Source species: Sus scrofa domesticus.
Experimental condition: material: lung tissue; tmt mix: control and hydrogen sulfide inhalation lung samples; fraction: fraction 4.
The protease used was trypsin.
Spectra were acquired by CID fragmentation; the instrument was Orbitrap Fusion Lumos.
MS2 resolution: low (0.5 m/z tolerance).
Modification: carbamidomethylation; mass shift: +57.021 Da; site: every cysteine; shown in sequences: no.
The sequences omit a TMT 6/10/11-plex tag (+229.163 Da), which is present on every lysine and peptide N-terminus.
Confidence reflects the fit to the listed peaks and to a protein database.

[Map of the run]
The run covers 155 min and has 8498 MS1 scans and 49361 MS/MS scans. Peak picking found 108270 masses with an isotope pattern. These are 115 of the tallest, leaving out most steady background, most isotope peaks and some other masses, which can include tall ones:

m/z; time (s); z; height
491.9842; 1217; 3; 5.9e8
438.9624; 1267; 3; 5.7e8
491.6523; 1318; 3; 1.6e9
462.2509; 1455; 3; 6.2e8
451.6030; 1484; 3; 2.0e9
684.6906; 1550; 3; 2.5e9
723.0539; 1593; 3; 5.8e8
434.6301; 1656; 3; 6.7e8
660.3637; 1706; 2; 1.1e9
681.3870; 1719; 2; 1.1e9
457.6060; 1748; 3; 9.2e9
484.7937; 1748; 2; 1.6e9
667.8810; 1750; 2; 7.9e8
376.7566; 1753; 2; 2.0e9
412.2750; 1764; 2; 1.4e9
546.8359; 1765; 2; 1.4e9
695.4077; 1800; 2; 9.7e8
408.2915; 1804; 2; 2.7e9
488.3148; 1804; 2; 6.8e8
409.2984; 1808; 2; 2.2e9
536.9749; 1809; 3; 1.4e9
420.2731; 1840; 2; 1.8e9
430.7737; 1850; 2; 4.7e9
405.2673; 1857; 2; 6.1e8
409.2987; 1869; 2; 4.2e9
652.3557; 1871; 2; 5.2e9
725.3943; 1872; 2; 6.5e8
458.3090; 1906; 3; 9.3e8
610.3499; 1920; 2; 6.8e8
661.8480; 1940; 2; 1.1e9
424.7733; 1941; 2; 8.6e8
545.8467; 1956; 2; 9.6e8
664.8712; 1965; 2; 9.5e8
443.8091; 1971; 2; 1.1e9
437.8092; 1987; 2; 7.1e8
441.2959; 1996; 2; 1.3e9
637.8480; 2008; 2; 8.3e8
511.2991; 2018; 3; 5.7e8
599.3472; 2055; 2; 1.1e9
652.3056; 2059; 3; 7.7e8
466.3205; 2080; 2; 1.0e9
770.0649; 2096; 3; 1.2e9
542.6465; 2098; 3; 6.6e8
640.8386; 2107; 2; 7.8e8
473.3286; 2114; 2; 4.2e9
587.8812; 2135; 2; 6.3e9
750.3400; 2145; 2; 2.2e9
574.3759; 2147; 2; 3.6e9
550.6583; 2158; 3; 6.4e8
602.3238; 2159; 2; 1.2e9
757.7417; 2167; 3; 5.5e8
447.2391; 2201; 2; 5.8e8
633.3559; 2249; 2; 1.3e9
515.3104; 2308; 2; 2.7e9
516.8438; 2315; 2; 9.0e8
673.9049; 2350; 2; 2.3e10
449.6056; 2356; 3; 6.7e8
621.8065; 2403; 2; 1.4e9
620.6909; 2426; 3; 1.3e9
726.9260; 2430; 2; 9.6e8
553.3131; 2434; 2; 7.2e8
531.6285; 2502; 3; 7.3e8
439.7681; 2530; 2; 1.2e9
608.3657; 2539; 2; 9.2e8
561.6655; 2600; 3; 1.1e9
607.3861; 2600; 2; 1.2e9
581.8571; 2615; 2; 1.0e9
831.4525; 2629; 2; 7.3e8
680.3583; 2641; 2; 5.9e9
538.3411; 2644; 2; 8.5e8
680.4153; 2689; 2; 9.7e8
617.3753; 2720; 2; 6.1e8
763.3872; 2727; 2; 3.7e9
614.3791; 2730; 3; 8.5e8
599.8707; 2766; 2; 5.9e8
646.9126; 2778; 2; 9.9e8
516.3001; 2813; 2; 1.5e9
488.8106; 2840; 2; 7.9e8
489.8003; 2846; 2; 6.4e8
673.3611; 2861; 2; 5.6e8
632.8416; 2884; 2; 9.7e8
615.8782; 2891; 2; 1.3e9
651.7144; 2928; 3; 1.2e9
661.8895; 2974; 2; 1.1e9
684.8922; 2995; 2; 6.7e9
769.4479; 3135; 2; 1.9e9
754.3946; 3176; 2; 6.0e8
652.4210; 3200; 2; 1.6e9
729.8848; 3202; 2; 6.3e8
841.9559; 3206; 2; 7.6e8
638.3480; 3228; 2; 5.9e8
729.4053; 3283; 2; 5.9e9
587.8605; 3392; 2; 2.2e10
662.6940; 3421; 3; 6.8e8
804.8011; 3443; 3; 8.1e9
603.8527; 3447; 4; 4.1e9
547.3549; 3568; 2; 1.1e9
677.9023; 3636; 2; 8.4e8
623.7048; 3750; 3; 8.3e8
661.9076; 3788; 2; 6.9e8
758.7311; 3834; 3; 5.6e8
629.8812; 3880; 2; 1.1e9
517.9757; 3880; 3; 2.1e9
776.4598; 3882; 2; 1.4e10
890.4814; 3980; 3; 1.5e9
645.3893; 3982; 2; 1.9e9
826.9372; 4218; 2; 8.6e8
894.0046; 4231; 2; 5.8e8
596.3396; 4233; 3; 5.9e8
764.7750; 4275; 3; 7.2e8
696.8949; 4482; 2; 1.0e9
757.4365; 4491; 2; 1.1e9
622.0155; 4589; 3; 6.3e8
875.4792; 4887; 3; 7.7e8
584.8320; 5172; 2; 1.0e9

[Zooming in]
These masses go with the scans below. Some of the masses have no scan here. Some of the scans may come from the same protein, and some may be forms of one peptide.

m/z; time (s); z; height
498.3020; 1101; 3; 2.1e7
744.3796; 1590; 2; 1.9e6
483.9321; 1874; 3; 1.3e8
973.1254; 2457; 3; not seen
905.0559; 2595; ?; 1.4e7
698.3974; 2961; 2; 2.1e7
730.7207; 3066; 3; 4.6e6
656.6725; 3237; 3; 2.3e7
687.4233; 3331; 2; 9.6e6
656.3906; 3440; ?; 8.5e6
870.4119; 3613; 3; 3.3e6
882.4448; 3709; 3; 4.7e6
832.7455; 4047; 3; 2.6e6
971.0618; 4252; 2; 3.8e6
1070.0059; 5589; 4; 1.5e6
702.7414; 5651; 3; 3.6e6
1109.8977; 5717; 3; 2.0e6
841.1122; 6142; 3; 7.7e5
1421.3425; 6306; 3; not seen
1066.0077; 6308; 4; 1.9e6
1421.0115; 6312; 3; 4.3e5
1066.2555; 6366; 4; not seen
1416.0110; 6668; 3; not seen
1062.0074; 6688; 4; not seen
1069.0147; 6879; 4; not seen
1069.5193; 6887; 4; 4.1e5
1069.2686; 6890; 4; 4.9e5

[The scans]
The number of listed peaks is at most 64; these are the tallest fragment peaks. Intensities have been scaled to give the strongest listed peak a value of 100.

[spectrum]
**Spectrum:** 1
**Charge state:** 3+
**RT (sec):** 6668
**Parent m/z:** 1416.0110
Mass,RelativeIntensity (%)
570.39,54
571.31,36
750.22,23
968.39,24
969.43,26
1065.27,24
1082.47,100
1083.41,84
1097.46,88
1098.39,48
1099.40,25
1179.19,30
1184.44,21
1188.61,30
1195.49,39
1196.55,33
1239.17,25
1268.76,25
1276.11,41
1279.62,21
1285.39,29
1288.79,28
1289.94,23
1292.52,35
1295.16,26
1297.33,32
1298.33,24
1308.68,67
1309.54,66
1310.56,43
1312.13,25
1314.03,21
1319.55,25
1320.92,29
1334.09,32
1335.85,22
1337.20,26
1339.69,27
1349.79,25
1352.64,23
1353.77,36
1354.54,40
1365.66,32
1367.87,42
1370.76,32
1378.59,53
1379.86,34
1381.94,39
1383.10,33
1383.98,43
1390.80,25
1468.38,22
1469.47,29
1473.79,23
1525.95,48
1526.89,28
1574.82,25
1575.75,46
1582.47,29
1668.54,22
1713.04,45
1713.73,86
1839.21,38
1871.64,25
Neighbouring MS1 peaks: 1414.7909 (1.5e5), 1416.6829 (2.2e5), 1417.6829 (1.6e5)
Candidate: NILPDEGEPTDEETTGDISDSMDFVLLNFAEMNK at M+1 - very likely, 85%; else another sequence or form - long shot, 15%
From: Vacuolar protein sorting-associated protein 35 (A0A480X4F2)
Assigned peaks: b3 (570.39) | y4 (750.22) | y6 (968.39) | y7 (1082.47) | y7 isotope (1083.41) | b8 (1097.46) | b8 isotope (1098.39) | y8 (1195.49) | y8 isotope (1196.55) | b22-H2O++ (1279.62) | b22++ (1288.79) | y9 (1308.68) | y9 isotope (1309.54) | b23-H2O++ (1337.20) | y22++ (1353.77) | b25++ (1469.47) | b26++ or y25++ (1525.95) | y26++ (1574.82) | b27++ (1582.47) | b29++ (1713.04)

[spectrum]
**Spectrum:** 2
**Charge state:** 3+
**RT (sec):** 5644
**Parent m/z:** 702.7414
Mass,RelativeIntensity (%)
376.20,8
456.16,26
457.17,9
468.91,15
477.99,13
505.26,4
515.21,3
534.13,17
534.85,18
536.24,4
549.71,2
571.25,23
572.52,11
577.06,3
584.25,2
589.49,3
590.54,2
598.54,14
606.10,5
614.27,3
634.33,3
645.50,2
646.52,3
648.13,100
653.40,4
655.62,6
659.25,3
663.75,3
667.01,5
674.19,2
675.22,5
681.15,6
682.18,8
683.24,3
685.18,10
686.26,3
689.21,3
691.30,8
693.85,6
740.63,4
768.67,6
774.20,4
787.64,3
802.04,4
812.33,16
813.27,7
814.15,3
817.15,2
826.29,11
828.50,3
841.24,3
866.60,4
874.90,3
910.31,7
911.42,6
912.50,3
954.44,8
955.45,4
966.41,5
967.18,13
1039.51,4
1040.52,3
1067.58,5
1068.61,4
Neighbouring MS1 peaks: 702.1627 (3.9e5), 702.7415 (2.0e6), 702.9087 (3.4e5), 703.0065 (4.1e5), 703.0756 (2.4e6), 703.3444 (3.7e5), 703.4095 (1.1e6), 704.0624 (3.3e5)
Candidate: LGDPQTLLQVLQDPALR - near certain, 99%
From: Protein THEMIS2 isoform 3 (THEMIS2, I3LIN3)
Assigned peaks: y4 (456.16) | y4 isotope (457.17) | b3 (515.21) | b8++ (534.13) | y5 (571.25) | b9++ (598.54) | b10++ (648.13) | y6-NH3 (682.18) | y6-NH3 isotope (683.24) | y7 (812.33) | y7 isotope (813.27) | b13++ (826.29) | b7 (954.44) | b7 isotope (955.45) | y9 (1039.51) | y9 isotope (1040.52) | b8 (1067.58) | b8 isotope (1068.61)

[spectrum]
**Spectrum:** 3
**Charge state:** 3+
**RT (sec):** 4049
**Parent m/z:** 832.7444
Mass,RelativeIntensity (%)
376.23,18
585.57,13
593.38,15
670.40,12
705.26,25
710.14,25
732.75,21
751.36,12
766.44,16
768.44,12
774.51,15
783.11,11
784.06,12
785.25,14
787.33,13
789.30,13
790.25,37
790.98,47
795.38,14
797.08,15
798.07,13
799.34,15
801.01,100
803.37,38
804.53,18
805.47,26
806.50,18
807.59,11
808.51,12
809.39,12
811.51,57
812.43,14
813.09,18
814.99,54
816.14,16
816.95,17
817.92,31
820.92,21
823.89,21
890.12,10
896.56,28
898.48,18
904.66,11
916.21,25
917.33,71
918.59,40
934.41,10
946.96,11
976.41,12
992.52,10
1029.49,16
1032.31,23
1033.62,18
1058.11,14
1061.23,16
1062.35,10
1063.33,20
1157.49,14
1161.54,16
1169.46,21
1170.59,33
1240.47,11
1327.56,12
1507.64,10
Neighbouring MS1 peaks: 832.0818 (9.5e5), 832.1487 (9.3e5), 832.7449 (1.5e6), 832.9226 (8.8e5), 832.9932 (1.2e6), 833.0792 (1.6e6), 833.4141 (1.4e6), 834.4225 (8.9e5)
Candidate: DVEETLLQVAHDPDCGDVVR - near certain, 99%
From: Phosphatidate cytidylyltransferase, mitochondrial (TAMM41, A0A4X1UIR3)
Assigned peaks: y12++ (670.40) | y6 (705.26) | b11++ (732.75) | b5-H2O (785.25) | b12++ (790.25) | y14++ (790.98) | b5 (803.37) | b5 isotope (804.53) | b14++ (896.56) | y8 (917.33) | b15++ (976.41) | b7 (1029.49) | y9 (1032.31) | b8 (1157.49) | b19++ (1161.54) | y10 (1169.46) | y11 (1240.47) | b10 (1327.56)

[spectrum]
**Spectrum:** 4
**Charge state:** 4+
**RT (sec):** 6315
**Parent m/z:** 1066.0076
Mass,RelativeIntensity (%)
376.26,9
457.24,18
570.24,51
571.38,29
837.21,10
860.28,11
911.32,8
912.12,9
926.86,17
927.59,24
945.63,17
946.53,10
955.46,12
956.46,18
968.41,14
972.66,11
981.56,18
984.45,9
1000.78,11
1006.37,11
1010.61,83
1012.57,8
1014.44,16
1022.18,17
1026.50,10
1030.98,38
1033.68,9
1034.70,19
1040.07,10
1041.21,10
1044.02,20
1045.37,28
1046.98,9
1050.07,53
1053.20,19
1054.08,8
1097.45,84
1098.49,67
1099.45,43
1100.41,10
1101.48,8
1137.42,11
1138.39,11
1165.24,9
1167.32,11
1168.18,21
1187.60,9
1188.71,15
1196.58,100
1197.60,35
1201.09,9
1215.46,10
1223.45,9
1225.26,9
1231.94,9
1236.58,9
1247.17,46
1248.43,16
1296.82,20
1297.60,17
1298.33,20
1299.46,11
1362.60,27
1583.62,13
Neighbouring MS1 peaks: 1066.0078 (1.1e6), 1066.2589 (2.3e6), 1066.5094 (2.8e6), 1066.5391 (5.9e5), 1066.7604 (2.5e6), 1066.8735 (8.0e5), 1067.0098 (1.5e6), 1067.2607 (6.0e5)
Candidate: NILPDEGEPTDEETTGDISDSMDFVLLNFAEM(ox)NK - very likely, 90%
From: Vacuolar protein sorting-associated protein 35 (A0A480X4F2)
Assigned peaks: y1 (376.26) | b2 (457.24) | b3 (570.24) | y5 (837.21) | b6 (911.32) | b7 (968.41) | y6 (984.45) | b17++ (1022.18) | b8 (1097.45) | b21++ (1223.45)

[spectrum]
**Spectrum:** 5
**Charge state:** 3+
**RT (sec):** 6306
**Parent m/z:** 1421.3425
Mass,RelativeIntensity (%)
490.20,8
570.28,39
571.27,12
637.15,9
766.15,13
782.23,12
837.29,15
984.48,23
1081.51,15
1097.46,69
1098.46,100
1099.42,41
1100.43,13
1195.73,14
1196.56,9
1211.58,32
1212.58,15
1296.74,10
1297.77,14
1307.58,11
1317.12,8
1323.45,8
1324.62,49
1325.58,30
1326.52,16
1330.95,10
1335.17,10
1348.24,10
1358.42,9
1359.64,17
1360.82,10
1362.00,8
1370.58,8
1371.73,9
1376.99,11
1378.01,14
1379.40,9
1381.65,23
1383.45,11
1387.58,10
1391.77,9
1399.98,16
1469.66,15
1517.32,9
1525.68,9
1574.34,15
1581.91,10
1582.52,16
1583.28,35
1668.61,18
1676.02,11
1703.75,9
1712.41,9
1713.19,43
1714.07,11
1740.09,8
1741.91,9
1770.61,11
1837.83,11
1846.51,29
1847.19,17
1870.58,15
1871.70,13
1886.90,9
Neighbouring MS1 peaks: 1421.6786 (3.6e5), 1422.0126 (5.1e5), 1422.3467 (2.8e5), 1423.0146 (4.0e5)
Candidate: NILPDEGEPTDEETTGDISDSMDFVLLNFAEM(ox)NK at M+1 - likely, 70%; else NILPDEGEPTDEETTGDISDSMDFVLLN(deam)FAEM(ox)NK - long shot, 20%
Deamidation and a 13C precursor both add about 1 Da.
From: Vacuolar protein sorting-associated protein 35 (A0A480X4F2)
Assigned peaks (top candidate): y2 (490.20) | b3 (570.28) | b3 isotope (571.27) | y3 (637.15) | b5 (782.23) | y5 (837.29) | y6 (984.48) | b8 (1097.46) | y7 (1098.46) | y7 isotope (1099.42) | y8 (1211.58) | y8 isotope (1212.58) | y9-NH3 (1307.58) | y9 (1324.62) | y9 isotope (1325.58) | y26++ or b27++ (1582.52) | b13 (1668.61) | y28++ (1676.02) | b29-H2O++ (1703.75) | b29++ (1713.19) | y29++ (1740.09) | y31++ (1846.51)

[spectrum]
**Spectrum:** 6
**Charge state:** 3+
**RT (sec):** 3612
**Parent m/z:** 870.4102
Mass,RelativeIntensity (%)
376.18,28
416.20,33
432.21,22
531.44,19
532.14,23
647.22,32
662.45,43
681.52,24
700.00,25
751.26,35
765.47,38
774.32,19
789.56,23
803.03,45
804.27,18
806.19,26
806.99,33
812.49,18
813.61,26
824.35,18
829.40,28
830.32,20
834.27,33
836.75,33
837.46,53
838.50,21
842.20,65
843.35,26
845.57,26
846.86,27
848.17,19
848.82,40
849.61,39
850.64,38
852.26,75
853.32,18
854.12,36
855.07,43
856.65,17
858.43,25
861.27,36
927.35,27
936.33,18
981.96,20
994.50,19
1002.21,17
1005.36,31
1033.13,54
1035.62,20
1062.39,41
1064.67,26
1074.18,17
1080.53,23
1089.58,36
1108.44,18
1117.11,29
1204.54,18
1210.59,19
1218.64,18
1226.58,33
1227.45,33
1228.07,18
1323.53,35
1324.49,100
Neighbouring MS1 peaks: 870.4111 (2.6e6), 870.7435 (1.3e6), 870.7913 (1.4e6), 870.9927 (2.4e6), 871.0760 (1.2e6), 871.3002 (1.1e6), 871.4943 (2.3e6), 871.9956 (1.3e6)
Candidate: GGPGSECAEWTWGPCTPSSK - very likely, 90%
From: Midkine (MDK, A0A8D1ULG8)
Assigned peaks: y1 (376.18) | y4 (647.22) | b11++ (681.52) | b12-H2O++ (765.47) | b12++ (774.32) | b13++ (803.03) | b8-H2O (927.35) | b16++ (981.96) | y7 (1005.36) | y8 (1062.39) | b18++ (1074.18) | b19-H2O++ (1108.44)

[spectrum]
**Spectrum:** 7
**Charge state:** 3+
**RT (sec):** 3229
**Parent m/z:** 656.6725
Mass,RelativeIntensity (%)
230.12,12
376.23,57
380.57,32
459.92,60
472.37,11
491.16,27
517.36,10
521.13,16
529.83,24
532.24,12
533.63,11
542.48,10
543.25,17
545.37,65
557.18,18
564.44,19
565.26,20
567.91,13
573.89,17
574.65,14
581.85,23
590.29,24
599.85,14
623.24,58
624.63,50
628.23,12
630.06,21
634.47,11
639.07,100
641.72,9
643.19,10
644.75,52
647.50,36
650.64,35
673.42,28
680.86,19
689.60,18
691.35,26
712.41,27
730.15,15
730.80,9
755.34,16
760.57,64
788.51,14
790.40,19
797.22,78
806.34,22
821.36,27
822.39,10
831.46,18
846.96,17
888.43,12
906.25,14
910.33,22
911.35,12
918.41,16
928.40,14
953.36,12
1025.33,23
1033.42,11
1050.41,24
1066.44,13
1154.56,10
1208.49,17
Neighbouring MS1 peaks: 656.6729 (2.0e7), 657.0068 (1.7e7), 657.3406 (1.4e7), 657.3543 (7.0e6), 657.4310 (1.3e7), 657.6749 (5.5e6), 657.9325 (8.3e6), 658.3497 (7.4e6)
Candidate: SLDLYNDSAHYALTR - near certain, 99%
From: Cytoplasmic FMR1-interacting protein (A0A8D0ZJX7)
Assigned peaks: y6++ (380.57) | y8++ (459.92) | y9++ or a3 (517.36) | b3 (545.37) | y5 (623.24) | prec-H2O+++ (650.64) | b10++ (673.42) | y12++ (712.41) | y6 (760.57) | b12++ (790.40) | b5 (821.36) | b5 isotope (822.39) | y7 (831.46) | b13++ (846.96) | b14-H2O++ (888.43) | y8 (918.41) | y9 (1033.42) | b7 (1050.41) | b9 (1208.49)

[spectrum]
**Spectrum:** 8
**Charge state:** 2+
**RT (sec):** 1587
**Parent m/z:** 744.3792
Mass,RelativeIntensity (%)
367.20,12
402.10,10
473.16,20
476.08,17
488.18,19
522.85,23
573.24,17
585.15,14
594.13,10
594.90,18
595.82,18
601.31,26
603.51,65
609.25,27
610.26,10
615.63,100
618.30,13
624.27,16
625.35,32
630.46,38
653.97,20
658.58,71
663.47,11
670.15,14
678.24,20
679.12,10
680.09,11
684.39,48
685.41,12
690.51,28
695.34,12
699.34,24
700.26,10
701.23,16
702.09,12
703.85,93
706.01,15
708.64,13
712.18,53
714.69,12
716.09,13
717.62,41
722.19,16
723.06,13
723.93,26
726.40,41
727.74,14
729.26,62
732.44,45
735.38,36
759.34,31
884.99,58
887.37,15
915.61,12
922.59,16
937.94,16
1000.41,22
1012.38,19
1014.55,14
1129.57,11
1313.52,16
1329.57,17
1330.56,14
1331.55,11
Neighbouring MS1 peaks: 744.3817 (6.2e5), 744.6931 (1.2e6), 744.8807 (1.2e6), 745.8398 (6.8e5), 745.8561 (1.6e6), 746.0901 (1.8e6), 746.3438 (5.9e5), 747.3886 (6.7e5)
Candidate: EEIQPGETAER - near certain, 99%
From: Next to BRCA1 gene 1 protein (NBR1, A0A287AEQ4)
Assigned peaks: y4 (476.08) | b2 (488.18) | a3 (573.24) | b3 (601.31) | a4 (701.23) | b4-NH3 (712.18) | b4 (729.26) | prec-H2O++ (735.38) | y7 (759.34) | y8 (887.37) | y9 (1000.41) | b7 (1012.38) | y10 (1129.57) | b10 (1313.52)

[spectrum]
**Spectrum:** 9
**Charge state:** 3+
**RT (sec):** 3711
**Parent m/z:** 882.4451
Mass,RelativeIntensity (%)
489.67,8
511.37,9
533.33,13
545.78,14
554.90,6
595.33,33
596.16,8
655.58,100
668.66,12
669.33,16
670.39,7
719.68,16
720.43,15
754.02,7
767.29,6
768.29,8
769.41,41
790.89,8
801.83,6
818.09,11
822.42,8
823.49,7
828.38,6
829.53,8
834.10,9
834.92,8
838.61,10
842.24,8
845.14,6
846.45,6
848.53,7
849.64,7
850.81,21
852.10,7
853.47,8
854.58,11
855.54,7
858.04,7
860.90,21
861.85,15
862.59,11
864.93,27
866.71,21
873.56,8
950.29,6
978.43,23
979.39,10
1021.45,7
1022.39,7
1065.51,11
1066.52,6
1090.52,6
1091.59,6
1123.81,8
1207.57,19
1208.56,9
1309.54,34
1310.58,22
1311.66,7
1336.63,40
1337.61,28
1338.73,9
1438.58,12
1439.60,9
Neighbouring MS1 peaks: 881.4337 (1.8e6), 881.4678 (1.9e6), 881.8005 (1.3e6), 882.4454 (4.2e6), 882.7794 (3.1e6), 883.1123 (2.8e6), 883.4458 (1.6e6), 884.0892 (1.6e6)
Candidate: GTLASYQASVEPFSPNEDM(ox)K - very likely, 90%
From: Uteroglobin (SCGB1A1, A0A8D1SJM5)
Assigned peaks: y6++ (489.67) | b8++ (511.37) | y7++ (533.33) | b10-H2O++ (595.33) | y9++ (655.58) | b11++ (669.33) | y10++ (719.68) | y4 (767.29) | y11++ (769.41) | b13++ (790.89) | b6 (822.42) | y13++ (848.53) | y6 (978.43) | y6 isotope (979.39) | b8 (1021.45) | y7 (1065.51) | y7 isotope (1066.52) | b9-H2O (1090.52) | b10 (1207.57) | b10 isotope (1208.56) | y9 (1309.54) | y9 isotope (1310.58) | b11 (1336.63) | b11 isotope (1337.61) | y10 (1438.58) | y10 isotope (1439.60)

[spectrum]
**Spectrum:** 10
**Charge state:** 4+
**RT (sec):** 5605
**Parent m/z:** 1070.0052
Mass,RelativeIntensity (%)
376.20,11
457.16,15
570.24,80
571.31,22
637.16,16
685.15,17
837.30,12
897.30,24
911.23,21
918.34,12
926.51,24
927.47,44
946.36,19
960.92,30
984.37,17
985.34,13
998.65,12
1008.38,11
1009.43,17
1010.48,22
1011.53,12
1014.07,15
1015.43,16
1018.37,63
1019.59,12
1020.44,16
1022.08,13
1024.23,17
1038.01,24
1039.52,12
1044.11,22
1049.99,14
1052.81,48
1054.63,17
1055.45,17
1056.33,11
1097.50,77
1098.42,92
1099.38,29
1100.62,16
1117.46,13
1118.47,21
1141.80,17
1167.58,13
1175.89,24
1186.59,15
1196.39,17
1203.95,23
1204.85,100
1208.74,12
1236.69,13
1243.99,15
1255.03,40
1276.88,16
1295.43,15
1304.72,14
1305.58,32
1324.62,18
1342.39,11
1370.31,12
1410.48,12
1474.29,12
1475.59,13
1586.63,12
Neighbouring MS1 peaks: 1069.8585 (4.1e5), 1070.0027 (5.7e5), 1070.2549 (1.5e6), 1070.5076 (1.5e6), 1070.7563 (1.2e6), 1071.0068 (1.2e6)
Relative to scan 4, this peptide measures about 15.99 Da heavier. Recurring here: scan 4's b2, b3, b8, b17++, y1, y5 and y6.
Candidate: NILPDEGEPTDEETTGDISDSM(ox)DFVLLNFAEM(ox)NK - near certain, 99%
From: Vacuolar protein sorting-associated protein 35 (A0A480X4F2)
Assigned peaks: y1 (376.20) | b2 (457.16) | b3 (570.24) | b3 isotope (571.31) | y3 (637.16) | y5 (837.30) | y14++ (960.92) | y6 (984.37) | y6 isotope (985.34) | y15++ (1018.37) | b17++ (1022.08) | b8 (1097.50) | y7 (1098.42) | y7 isotope (1099.38) | y17++ (1118.47) | y19++ (1203.95) | y20++ (1255.03) | y21++ (1305.58) | y9 (1324.62) | b11 (1410.48)

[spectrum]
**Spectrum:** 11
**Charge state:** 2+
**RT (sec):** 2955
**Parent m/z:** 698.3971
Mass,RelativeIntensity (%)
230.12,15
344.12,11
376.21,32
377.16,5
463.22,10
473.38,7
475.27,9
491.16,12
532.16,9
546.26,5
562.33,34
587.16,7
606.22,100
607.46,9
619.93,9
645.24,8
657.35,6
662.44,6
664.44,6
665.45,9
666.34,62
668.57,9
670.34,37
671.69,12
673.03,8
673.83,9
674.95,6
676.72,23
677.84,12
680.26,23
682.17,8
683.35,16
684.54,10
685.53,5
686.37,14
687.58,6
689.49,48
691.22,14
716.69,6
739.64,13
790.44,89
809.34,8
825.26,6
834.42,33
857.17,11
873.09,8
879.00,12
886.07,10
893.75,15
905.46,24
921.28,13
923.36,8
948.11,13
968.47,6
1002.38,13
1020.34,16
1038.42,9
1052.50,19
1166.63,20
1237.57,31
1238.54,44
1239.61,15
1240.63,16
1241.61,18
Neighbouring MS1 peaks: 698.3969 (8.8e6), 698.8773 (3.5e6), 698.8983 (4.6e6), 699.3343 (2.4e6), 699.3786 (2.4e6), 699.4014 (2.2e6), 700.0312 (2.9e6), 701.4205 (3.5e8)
Candidate: NFDVESVK - near certain, 99%
From: PHD finger protein 11 (PHF11, A0A8D1K3W8)
Assigned peaks: b1 (344.12) | y1 (376.21) | y1 isotope (377.16) | a2 (463.22) | b2-H2O (473.38) | y2 (475.27) | b2 (491.16) | y3 (562.33) | b3 (606.22) | prec-H2O++ (689.49) | y4 (691.22) | y5 (790.44) | b5 (834.42) | y6 (905.46) | b6 (921.28) | b7-H2O (1002.38) | b7 (1020.34) | y7 (1052.50)

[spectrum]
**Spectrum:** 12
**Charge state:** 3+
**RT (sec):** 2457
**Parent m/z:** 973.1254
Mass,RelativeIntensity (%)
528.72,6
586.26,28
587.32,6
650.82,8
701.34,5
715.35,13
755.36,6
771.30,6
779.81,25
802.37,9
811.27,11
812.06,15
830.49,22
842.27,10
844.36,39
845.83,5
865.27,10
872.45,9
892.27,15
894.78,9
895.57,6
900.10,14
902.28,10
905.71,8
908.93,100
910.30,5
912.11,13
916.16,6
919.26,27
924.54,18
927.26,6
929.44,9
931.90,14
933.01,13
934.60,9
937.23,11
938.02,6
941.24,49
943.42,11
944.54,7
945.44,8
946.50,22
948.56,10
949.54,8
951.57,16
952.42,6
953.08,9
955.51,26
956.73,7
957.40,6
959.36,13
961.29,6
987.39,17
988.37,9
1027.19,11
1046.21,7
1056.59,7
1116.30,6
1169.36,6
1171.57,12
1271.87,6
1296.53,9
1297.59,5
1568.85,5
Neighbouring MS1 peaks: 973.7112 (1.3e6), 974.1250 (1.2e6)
Candidate: DGGGVQEDPPDPGDGSVEETGSETK - toss-up, 60%; else another sequence or form - toss-up, 40%
From: Vacuolar fusion protein MON1 homolog (MON1B, A0A480JRT2), if the peptide is right
Assigned peaks: a6 (715.35) | y14++ (811.27) | a7 (844.36) | b7 (872.45) | b8 (987.39) | b8 isotope (988.37) | a9 (1056.59) | b24++ (1271.87) | b11 (1296.53) | b11 isotope (1297.59)

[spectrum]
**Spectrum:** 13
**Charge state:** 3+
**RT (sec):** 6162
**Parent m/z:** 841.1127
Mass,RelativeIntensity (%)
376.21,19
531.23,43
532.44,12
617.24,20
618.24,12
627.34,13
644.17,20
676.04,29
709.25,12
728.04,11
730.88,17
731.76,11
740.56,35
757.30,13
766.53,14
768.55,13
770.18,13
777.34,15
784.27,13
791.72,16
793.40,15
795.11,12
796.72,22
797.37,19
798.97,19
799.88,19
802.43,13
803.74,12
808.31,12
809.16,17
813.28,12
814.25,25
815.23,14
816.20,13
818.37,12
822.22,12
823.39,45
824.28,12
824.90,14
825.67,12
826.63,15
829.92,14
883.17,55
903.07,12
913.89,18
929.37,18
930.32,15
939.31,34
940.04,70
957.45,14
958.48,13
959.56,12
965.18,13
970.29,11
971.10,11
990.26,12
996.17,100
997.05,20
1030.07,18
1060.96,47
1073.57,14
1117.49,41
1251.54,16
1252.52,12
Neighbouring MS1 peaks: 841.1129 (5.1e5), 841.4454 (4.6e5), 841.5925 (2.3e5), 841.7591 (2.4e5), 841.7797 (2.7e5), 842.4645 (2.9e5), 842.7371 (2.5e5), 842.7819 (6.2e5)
Candidate: FESEDLTSIVELDGLLEINR - very likely, 90%
From: Cytoplasmic FMR1-interacting protein (A0A8D0ZJX7)
Assigned peaks: y4 (531.23) | y5 (644.17) | b10++ (676.04) | b11++ (740.56) | y6 (757.30) | b12++ (796.72) | y7 (814.25) | y7 isotope (815.23) | b14++ (883.17) | y8 (929.37) | b15++ (939.31) | y17++ (965.18) | b16++ (996.17) | b17++ (1060.96) | b18++ (1117.49) | b9 (1251.54) | b9 isotope (1252.52)

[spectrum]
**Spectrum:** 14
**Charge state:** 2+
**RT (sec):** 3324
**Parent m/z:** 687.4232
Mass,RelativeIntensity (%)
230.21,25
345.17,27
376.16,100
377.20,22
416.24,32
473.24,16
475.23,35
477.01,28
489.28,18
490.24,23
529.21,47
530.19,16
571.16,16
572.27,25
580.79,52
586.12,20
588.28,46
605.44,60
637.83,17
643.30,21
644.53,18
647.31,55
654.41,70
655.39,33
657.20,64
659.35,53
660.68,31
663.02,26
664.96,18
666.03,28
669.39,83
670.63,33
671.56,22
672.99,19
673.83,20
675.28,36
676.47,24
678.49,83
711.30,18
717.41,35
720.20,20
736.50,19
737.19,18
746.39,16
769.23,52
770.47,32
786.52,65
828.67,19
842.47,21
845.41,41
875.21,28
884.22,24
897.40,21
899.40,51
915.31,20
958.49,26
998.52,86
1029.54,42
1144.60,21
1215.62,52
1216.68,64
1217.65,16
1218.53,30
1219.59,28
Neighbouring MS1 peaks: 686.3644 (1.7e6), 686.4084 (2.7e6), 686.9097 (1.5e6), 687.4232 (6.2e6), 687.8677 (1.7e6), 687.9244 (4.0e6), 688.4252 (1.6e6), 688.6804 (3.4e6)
Candidate: DAIQELVK - near certain, 99%
From: Double-strand break repair protein (A0A8D0IVQ1)
Assigned peaks: b1 (345.17) | y1 (376.16) | y1 isotope (377.20) | b2 (416.24) | y2 (475.23) | b3 (529.21) | b3 isotope (530.19) | y3 (588.28) | b4 (657.20) | prec-H2O++ (678.49) | y4 (717.41) | y5 (845.41) | b6 (899.40) | y6 (958.49) | b7 (998.52) | y7 (1029.54)

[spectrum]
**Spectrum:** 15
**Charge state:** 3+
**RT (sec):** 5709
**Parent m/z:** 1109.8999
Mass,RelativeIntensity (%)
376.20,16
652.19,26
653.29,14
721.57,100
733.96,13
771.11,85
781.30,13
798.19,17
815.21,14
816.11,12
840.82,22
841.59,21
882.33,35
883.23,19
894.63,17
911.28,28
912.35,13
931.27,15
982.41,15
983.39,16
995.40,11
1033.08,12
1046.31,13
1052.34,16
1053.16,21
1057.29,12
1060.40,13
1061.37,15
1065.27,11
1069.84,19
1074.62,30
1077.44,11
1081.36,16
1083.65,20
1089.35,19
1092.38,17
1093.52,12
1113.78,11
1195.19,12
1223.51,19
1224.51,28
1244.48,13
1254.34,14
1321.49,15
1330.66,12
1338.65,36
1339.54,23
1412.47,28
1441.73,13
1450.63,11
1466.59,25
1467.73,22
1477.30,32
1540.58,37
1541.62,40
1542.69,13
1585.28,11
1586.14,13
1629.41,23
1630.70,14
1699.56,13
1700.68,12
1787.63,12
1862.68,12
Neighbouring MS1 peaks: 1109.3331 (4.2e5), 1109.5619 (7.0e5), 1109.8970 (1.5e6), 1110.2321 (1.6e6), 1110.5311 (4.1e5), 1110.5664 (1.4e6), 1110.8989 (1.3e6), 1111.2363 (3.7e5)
Candidate: NDPEILAMTNLVSAYQNNDITEFEK - near certain, 99%
From: COP9 signalosome complex subunit 2 (COPS2, A0A8D1PJA4)
Assigned peaks: y1 (376.20) | y3 (652.19) | y3 isotope (653.29) | b11++ (721.57) | y10++ (733.96) | b12++ (771.11) | y4 (781.30) | b5 (798.19) | y11++ (815.21) | b14-H2O++ (840.82) | y5 (882.33) | y5 isotope (883.23) | y13++ (894.63) | b6 (911.28) | b6 isotope (912.35) | b15++ (931.27) | b7 (982.41) | y6 (995.40) | b17++ (1052.34) | y16++ (1057.29) | y7-H2O (1092.38) | y7-H2O isotope (1093.52) | b20++ (1223.51) | y8 (1224.51) | y9-NH3 (1321.49) | b22++ or y9 (1338.65) | b23++ (1412.47) | b11 (1441.73) | y10 (1466.59) | y10 isotope (1467.73) | b12 (1540.58) | b12 isotope (1541.62) | y11 (1629.41) | y13 (1787.63)

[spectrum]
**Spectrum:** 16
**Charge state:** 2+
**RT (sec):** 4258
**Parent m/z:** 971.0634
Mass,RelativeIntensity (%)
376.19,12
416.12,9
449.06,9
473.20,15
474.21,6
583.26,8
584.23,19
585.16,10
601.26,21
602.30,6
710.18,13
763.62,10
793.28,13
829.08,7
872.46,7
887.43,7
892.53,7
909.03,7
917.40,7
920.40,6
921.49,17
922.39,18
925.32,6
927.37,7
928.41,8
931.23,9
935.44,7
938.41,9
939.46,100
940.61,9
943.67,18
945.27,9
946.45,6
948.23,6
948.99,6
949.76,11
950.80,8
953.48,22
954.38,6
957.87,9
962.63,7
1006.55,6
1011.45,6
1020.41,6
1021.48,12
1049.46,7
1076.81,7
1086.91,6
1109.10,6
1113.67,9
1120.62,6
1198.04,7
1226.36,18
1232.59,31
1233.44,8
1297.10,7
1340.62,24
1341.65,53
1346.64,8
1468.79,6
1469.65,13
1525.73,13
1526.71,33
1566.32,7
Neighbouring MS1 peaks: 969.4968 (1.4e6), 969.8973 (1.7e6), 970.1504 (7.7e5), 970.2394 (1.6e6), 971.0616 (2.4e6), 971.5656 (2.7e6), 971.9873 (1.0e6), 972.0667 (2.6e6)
Candidate: WPTSGQLLLDQPK - very likely, 90%
From: Alpha-L-fucosidase (A0A8D1V1E5)
Assigned peaks: y1 (376.19) | b1 (416.12) | y2 (473.20) | y2 isotope (474.21) | y3-H2O (583.26) | y3-NH3 (584.23) | y3-NH3 isotope (585.16) | y3 (601.26) | y3 isotope (602.30) | y12++ (763.62) | b10 (1340.62) | b11 (1468.79) | y12 (1525.73)

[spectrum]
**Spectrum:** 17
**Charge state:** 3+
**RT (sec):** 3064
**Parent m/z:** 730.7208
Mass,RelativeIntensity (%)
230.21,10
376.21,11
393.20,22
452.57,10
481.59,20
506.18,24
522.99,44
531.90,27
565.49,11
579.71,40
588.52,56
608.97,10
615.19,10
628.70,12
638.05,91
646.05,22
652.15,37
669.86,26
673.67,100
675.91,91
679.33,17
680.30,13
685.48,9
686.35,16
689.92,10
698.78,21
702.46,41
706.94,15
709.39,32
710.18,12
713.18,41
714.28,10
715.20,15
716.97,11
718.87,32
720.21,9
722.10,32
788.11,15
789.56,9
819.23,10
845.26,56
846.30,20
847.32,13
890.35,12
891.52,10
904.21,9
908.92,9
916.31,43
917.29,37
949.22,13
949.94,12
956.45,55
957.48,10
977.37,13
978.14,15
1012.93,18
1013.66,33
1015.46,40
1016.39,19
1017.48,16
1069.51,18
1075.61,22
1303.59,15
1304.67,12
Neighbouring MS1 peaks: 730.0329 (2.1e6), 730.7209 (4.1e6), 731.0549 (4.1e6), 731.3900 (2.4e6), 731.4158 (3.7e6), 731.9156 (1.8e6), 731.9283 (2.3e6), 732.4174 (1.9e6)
Candidate: AHLQGPAGTLVAGPHTSEAF - near certain, 99%
From: Laminin G domain-containing protein (CSPG4, A0A8D1YA48)
Assigned peaks: b9++ (531.90) | b10++ (588.52) | y12++ (615.19) | b11++ (638.05) | b18+++ (652.15) | b12++ (673.67) | b19+++ (675.91) | b4 or y14++ (679.33) | y7 (788.11) | b15++ (819.23) | y8 (845.26) | y8 isotope (846.30) | y9 (916.31) | b18++ (977.37) | b19++ (1012.93) | y10 (1015.46) | y10 isotope (1016.39)

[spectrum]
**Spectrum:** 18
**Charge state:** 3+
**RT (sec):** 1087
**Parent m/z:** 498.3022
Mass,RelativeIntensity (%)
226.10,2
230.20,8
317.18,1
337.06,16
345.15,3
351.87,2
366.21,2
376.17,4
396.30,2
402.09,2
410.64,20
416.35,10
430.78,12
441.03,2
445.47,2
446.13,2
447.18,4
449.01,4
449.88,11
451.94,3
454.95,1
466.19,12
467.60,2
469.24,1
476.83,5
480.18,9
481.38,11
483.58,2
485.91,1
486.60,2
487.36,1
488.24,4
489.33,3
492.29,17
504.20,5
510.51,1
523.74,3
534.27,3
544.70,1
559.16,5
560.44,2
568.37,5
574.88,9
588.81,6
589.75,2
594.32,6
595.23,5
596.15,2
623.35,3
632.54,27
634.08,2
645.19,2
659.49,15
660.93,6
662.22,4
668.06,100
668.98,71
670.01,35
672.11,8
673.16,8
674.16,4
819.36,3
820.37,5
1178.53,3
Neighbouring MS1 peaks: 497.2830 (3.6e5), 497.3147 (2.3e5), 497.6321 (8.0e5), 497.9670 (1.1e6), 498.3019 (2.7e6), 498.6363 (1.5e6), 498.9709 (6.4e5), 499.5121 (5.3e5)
Candidate: DKEQSAK - very likely, 90%
From: Lariat debranching enzyme (DBR1, A0A8D1NIX7)
Assigned peaks: b1 (345.15) | b2++ (351.87) | y1 (376.17) | y5++ (396.30) | b3++ (416.35) | y2 (447.18) | b4++ (480.18) | prec-H2O+++ (492.29) | b5++ (523.74) | y3 (534.27) | y6++ (574.88) | y4 (662.22)

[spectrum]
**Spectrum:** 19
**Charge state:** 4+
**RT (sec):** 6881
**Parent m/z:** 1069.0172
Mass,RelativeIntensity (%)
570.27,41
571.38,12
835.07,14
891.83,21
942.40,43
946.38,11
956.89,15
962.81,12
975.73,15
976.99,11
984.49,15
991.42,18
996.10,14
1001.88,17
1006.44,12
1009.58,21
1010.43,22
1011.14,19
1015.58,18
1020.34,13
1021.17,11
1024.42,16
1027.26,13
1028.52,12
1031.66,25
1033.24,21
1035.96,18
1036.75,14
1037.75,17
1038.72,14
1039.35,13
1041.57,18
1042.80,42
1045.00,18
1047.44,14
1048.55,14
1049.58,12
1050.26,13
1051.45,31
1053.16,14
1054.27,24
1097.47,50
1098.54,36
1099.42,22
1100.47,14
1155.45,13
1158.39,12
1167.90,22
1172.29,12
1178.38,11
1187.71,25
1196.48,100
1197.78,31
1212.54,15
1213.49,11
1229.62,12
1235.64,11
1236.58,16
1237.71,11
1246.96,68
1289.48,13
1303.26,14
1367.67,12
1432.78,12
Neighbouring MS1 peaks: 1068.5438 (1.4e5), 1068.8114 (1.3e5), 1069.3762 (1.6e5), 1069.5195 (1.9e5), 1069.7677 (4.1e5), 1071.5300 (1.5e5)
Candidate: NILPDEGEPTDEEITGDISDSMDFVLLNFAEM(ox)NK - very likely, 90%
From: a variant or close relative of Vacuolar protein sorting-associated protein 35 (A0A480X4F2)
Assigned peaks: b3 (570.27) | b3 isotope (571.38) | y6 (984.49) | b8 (1097.47) | y19++ (1196.48) | y20++ (1246.96) | y21++ (1303.26) | y22++ (1367.67)

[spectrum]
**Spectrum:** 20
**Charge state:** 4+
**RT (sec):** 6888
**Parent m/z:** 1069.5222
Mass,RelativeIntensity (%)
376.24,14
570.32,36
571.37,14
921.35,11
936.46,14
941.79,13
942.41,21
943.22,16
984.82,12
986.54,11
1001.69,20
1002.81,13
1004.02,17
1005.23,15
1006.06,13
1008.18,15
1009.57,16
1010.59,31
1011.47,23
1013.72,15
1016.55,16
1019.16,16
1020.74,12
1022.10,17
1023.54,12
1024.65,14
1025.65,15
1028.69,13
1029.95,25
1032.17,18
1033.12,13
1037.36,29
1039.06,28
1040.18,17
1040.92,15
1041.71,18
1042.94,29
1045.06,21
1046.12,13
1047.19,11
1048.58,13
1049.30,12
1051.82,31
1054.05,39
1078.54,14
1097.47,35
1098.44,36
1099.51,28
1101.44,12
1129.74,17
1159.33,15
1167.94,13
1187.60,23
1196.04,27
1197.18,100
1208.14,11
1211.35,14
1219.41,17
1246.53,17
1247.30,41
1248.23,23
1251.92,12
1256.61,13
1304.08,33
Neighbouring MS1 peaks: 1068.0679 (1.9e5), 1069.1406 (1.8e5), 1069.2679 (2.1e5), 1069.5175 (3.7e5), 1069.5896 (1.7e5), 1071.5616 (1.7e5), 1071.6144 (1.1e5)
Candidate: NILPDEGEPTDEEITGDISDSMDFVLLNFAEM(ox)NK at M+2 - likely, 65%; else another sequence or form - long shot, 35%
From: a variant or close relative of Vacuolar protein sorting-associated protein 35 (A0A480X4F2), if the peptide is right
Assigned peaks: y1 (376.24) | b3 (570.32) | b3 isotope (571.37) | b8 (1097.47) | y7 (1098.44) | y7 isotope (1099.51) | y19++ (1196.04) | y20++ (1246.53)

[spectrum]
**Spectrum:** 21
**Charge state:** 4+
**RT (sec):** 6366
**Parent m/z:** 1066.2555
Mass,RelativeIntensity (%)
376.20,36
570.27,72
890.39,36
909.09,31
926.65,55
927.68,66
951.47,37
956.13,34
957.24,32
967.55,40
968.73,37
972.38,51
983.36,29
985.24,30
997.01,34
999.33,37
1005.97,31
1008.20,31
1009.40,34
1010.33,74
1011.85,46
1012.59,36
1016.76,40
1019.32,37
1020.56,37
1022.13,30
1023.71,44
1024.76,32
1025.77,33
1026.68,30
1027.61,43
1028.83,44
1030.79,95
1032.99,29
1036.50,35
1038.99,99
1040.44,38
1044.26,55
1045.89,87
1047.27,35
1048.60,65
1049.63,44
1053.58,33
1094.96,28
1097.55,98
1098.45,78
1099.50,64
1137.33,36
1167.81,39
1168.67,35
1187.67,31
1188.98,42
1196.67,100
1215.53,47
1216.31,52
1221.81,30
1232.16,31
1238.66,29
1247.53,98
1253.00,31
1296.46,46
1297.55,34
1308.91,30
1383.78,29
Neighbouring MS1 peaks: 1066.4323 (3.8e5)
Candidate: NILPDEGEPTDEETTGDISDSM(ox)DFVLLNFAEMNK at M+1 - long shot, 35%; else NILPDEGEPTDEETTGDISDSM(ox)DFVLLN(deam)FAEMNK - long shot, 20%; else NILPDEGEPTDEETTGDISDSMDFVLLN(deam)FAEM(ox)NK - long shot, 10%; else NILPDEGEPTDEETTGDISDSM(ox)DFVLLNFAEMN(deam)K - long shot, 5%; else another sequence or form - long shot, 30%
From: Vacuolar protein sorting-associated protein 35 (A0A480X4F2), if the peptide is right
Assigned peaks (top candidate): y1 (376.20) | b3 (570.27) | b17++ (1022.13) | b8 (1097.55) | b8 isotope (1098.45) | y18++ (1167.81) | y9 (1308.91)

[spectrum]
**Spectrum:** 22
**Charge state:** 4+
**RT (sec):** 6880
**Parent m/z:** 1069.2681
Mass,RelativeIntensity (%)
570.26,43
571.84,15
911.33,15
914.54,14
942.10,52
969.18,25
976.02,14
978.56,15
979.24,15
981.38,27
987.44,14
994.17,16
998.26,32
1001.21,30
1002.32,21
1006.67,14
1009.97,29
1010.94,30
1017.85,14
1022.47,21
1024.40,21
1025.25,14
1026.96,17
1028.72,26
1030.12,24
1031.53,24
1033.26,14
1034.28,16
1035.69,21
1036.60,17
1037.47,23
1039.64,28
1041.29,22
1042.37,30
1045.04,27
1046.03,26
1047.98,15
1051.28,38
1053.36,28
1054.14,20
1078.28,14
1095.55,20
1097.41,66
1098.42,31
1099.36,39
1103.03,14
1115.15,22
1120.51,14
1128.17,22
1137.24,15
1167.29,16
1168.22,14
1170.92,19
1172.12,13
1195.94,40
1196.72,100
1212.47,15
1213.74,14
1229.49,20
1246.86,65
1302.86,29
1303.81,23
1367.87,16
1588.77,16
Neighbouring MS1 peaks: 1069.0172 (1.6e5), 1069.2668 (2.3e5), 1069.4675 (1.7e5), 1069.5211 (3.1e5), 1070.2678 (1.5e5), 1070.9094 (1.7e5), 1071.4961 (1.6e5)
Candidate: NILPDEGEPTDEEITGDISDSMDFVLLNFAEM(ox)NK at M+1 - long shot, 30%; else NILPDEGEPTDEEITGDISDSM(ox)DFVLLNFAEMNK at M+1 - long shot, 10%; else another sequence or form - toss-up, 60%
These differ only in where the modification sits.
From: a variant or close relative of Vacuolar protein sorting-associated protein 35 (A0A480X4F2), if the peptide is right
Assigned peaks (top candidate): b3 (570.26) | b6 (911.33) | b15++ (942.10) | y15++ (1009.97) | b8 (1097.41) | b19++ (1128.17) | y19++ (1195.94) | y20++ (1246.86) | y22++ (1367.87)

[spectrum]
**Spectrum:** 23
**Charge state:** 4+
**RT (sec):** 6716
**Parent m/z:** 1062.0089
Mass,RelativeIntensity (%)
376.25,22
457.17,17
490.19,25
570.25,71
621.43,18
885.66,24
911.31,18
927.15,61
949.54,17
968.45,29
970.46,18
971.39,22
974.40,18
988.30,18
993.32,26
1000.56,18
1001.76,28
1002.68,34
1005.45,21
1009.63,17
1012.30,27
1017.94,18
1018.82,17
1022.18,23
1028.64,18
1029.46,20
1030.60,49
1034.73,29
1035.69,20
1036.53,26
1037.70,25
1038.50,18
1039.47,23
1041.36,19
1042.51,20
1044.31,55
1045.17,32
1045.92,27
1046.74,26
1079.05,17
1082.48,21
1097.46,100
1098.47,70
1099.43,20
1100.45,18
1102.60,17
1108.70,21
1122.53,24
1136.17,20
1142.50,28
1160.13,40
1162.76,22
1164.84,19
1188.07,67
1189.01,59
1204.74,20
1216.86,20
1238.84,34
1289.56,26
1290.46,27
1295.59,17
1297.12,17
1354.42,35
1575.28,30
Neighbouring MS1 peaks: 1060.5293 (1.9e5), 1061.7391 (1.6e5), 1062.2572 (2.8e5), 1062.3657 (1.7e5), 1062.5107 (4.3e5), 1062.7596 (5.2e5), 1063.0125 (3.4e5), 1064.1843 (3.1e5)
Relative to scan 4, this peptide measures about 15.99 Da lighter. Shared peaks include that scan's b2, b3, b6, b8, b17++ and y1.
Candidate: NILPDEGEPTDEETTGDISDSMDFVLLNFAEMNK - very likely, 90%
From: Vacuolar protein sorting-associated protein 35 (A0A480X4F2)
Assigned peaks: y1 (376.25) | b2 (457.17) | y2 (490.19) | b3 (570.25) | y3 (621.43) | b6 (911.31) | y6 or b7 (968.45) | b17++ (1022.18) | y7 (1082.48) | b8 (1097.46) | b8 isotope (1098.47) | y19++ (1188.07) | y20++ (1238.84) | y21++ (1289.56) | b10 (1295.59)

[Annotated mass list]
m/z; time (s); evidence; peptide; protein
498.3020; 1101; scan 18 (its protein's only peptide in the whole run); DKEQSAK; DBR1 (rests on one peptide)
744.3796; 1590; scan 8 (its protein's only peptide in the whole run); EEIQPGETAER; NBR1 (rests on one peptide)
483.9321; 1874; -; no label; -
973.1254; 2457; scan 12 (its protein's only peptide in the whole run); DGGGVQEDPPDPGDGSVEETGSETK (uncertain); MON1B, if the peptide is right (rests on one peptide)
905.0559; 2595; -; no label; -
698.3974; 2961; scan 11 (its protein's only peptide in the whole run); NFDVESVK; PHF11 (rests on one peptide)
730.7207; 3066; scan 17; AHLQGPAGTLVAGPHTSEAF; CSPG4
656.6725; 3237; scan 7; SLDLYNDSAHYALTR; Cytoplasmic FMR1-interacting protein (A0A8D0ZJX7)
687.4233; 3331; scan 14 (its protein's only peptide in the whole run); DAIQELVK; Double-strand break repair protein (A0A8D0IVQ1) (rests on one peptide)
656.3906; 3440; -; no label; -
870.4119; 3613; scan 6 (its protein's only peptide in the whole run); GGPGSECAEWTWGPCTPSSK; MDK (rests on one peptide)
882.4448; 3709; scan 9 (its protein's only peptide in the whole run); GTLASYQASVEPFSPNEDM(ox)K; SCGB1A1 (rests on one peptide)
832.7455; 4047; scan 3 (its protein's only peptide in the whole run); DVEETLLQVAHDPDCGDVVR; TAMM41 (rests on one peptide)
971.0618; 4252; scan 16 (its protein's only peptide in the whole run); WPTSGQLLLDQPK; Alpha-L-fucosidase (A0A8D1V1E5) (rests on one peptide)
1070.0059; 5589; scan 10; NILPDEGEPTDEETTGDISDSM(ox)DFVLLNFAEM(ox)NK; Vacuolar protein sorting-associated protein 35 (A0A480X4F2)
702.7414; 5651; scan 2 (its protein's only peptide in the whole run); LGDPQTLLQVLQDPALR; THEMIS2 (rests on one peptide)
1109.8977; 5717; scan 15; NDPEILAMTNLVSAYQNNDITEFEK; COPS2
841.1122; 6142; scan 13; FESEDLTSIVELDGLLEINR; Cytoplasmic FMR1-interacting protein (A0A8D0ZJX7)
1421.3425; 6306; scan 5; NILPDEGEPTDEETTGDISDSMDFVLLNFAEM(ox)NK at M+1 (uncertain); Vacuolar protein sorting-associated protein 35 (A0A480X4F2)
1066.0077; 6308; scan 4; NILPDEGEPTDEETTGDISDSMDFVLLNFAEM(ox)NK; Vacuolar protein sorting-associated protein 35 (A0A480X4F2)
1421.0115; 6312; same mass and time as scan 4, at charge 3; NILPDEGEPTDEETTGDISDSMDFVLLNFAEM(ox)NK; Vacuolar protein sorting-associated protein 35 (A0A480X4F2)
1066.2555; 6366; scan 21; NILPDEGEPTDEETTGDISDSM(ox)DFVLLNFAEMNK at M+1 (only a guess); Vacuolar protein sorting-associated protein 35 (A0A480X4F2), if the peptide is right
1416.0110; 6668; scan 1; NILPDEGEPTDEETTGDISDSMDFVLLNFAEMNK at M+1; Vacuolar protein sorting-associated protein 35 (A0A480X4F2)
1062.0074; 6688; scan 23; NILPDEGEPTDEETTGDISDSMDFVLLNFAEMNK; Vacuolar protein sorting-associated protein 35 (A0A480X4F2)
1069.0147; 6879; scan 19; NILPDEGEPTDEEITGDISDSMDFVLLNFAEM(ox)NK; a variant or close relative of Vacuolar protein sorting-associated protein 35 (A0A480X4F2)
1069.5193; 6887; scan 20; NILPDEGEPTDEEITGDISDSMDFVLLNFAEM(ox)NK at M+2 (uncertain); a variant or close relative of Vacuolar protein sorting-associated protein 35 (A0A480X4F2), if the peptide is right
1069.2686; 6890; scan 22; NILPDEGEPTDEEITGDISDSMDFVLLNFAEM(ox)NK at M+1 (only a guess); a variant or close relative of Vacuolar protein sorting-associated protein 35 (A0A480X4F2), if the peptide is right

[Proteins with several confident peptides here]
- Scans 1, 4, 5, 10, 19 and 23: 2 peptides of Vacuolar protein sorting-associated protein 35 (A0A480X4F2) or of its close relatives. Scans 20, 21 and 22 may belong here too.
- Scans 7 and 13: 2 peptides of Cytoplasmic FMR1-interacting protein (A0A8D0ZJX7). These scans cover residues 672-686 and 792-811 of its 1258 residues.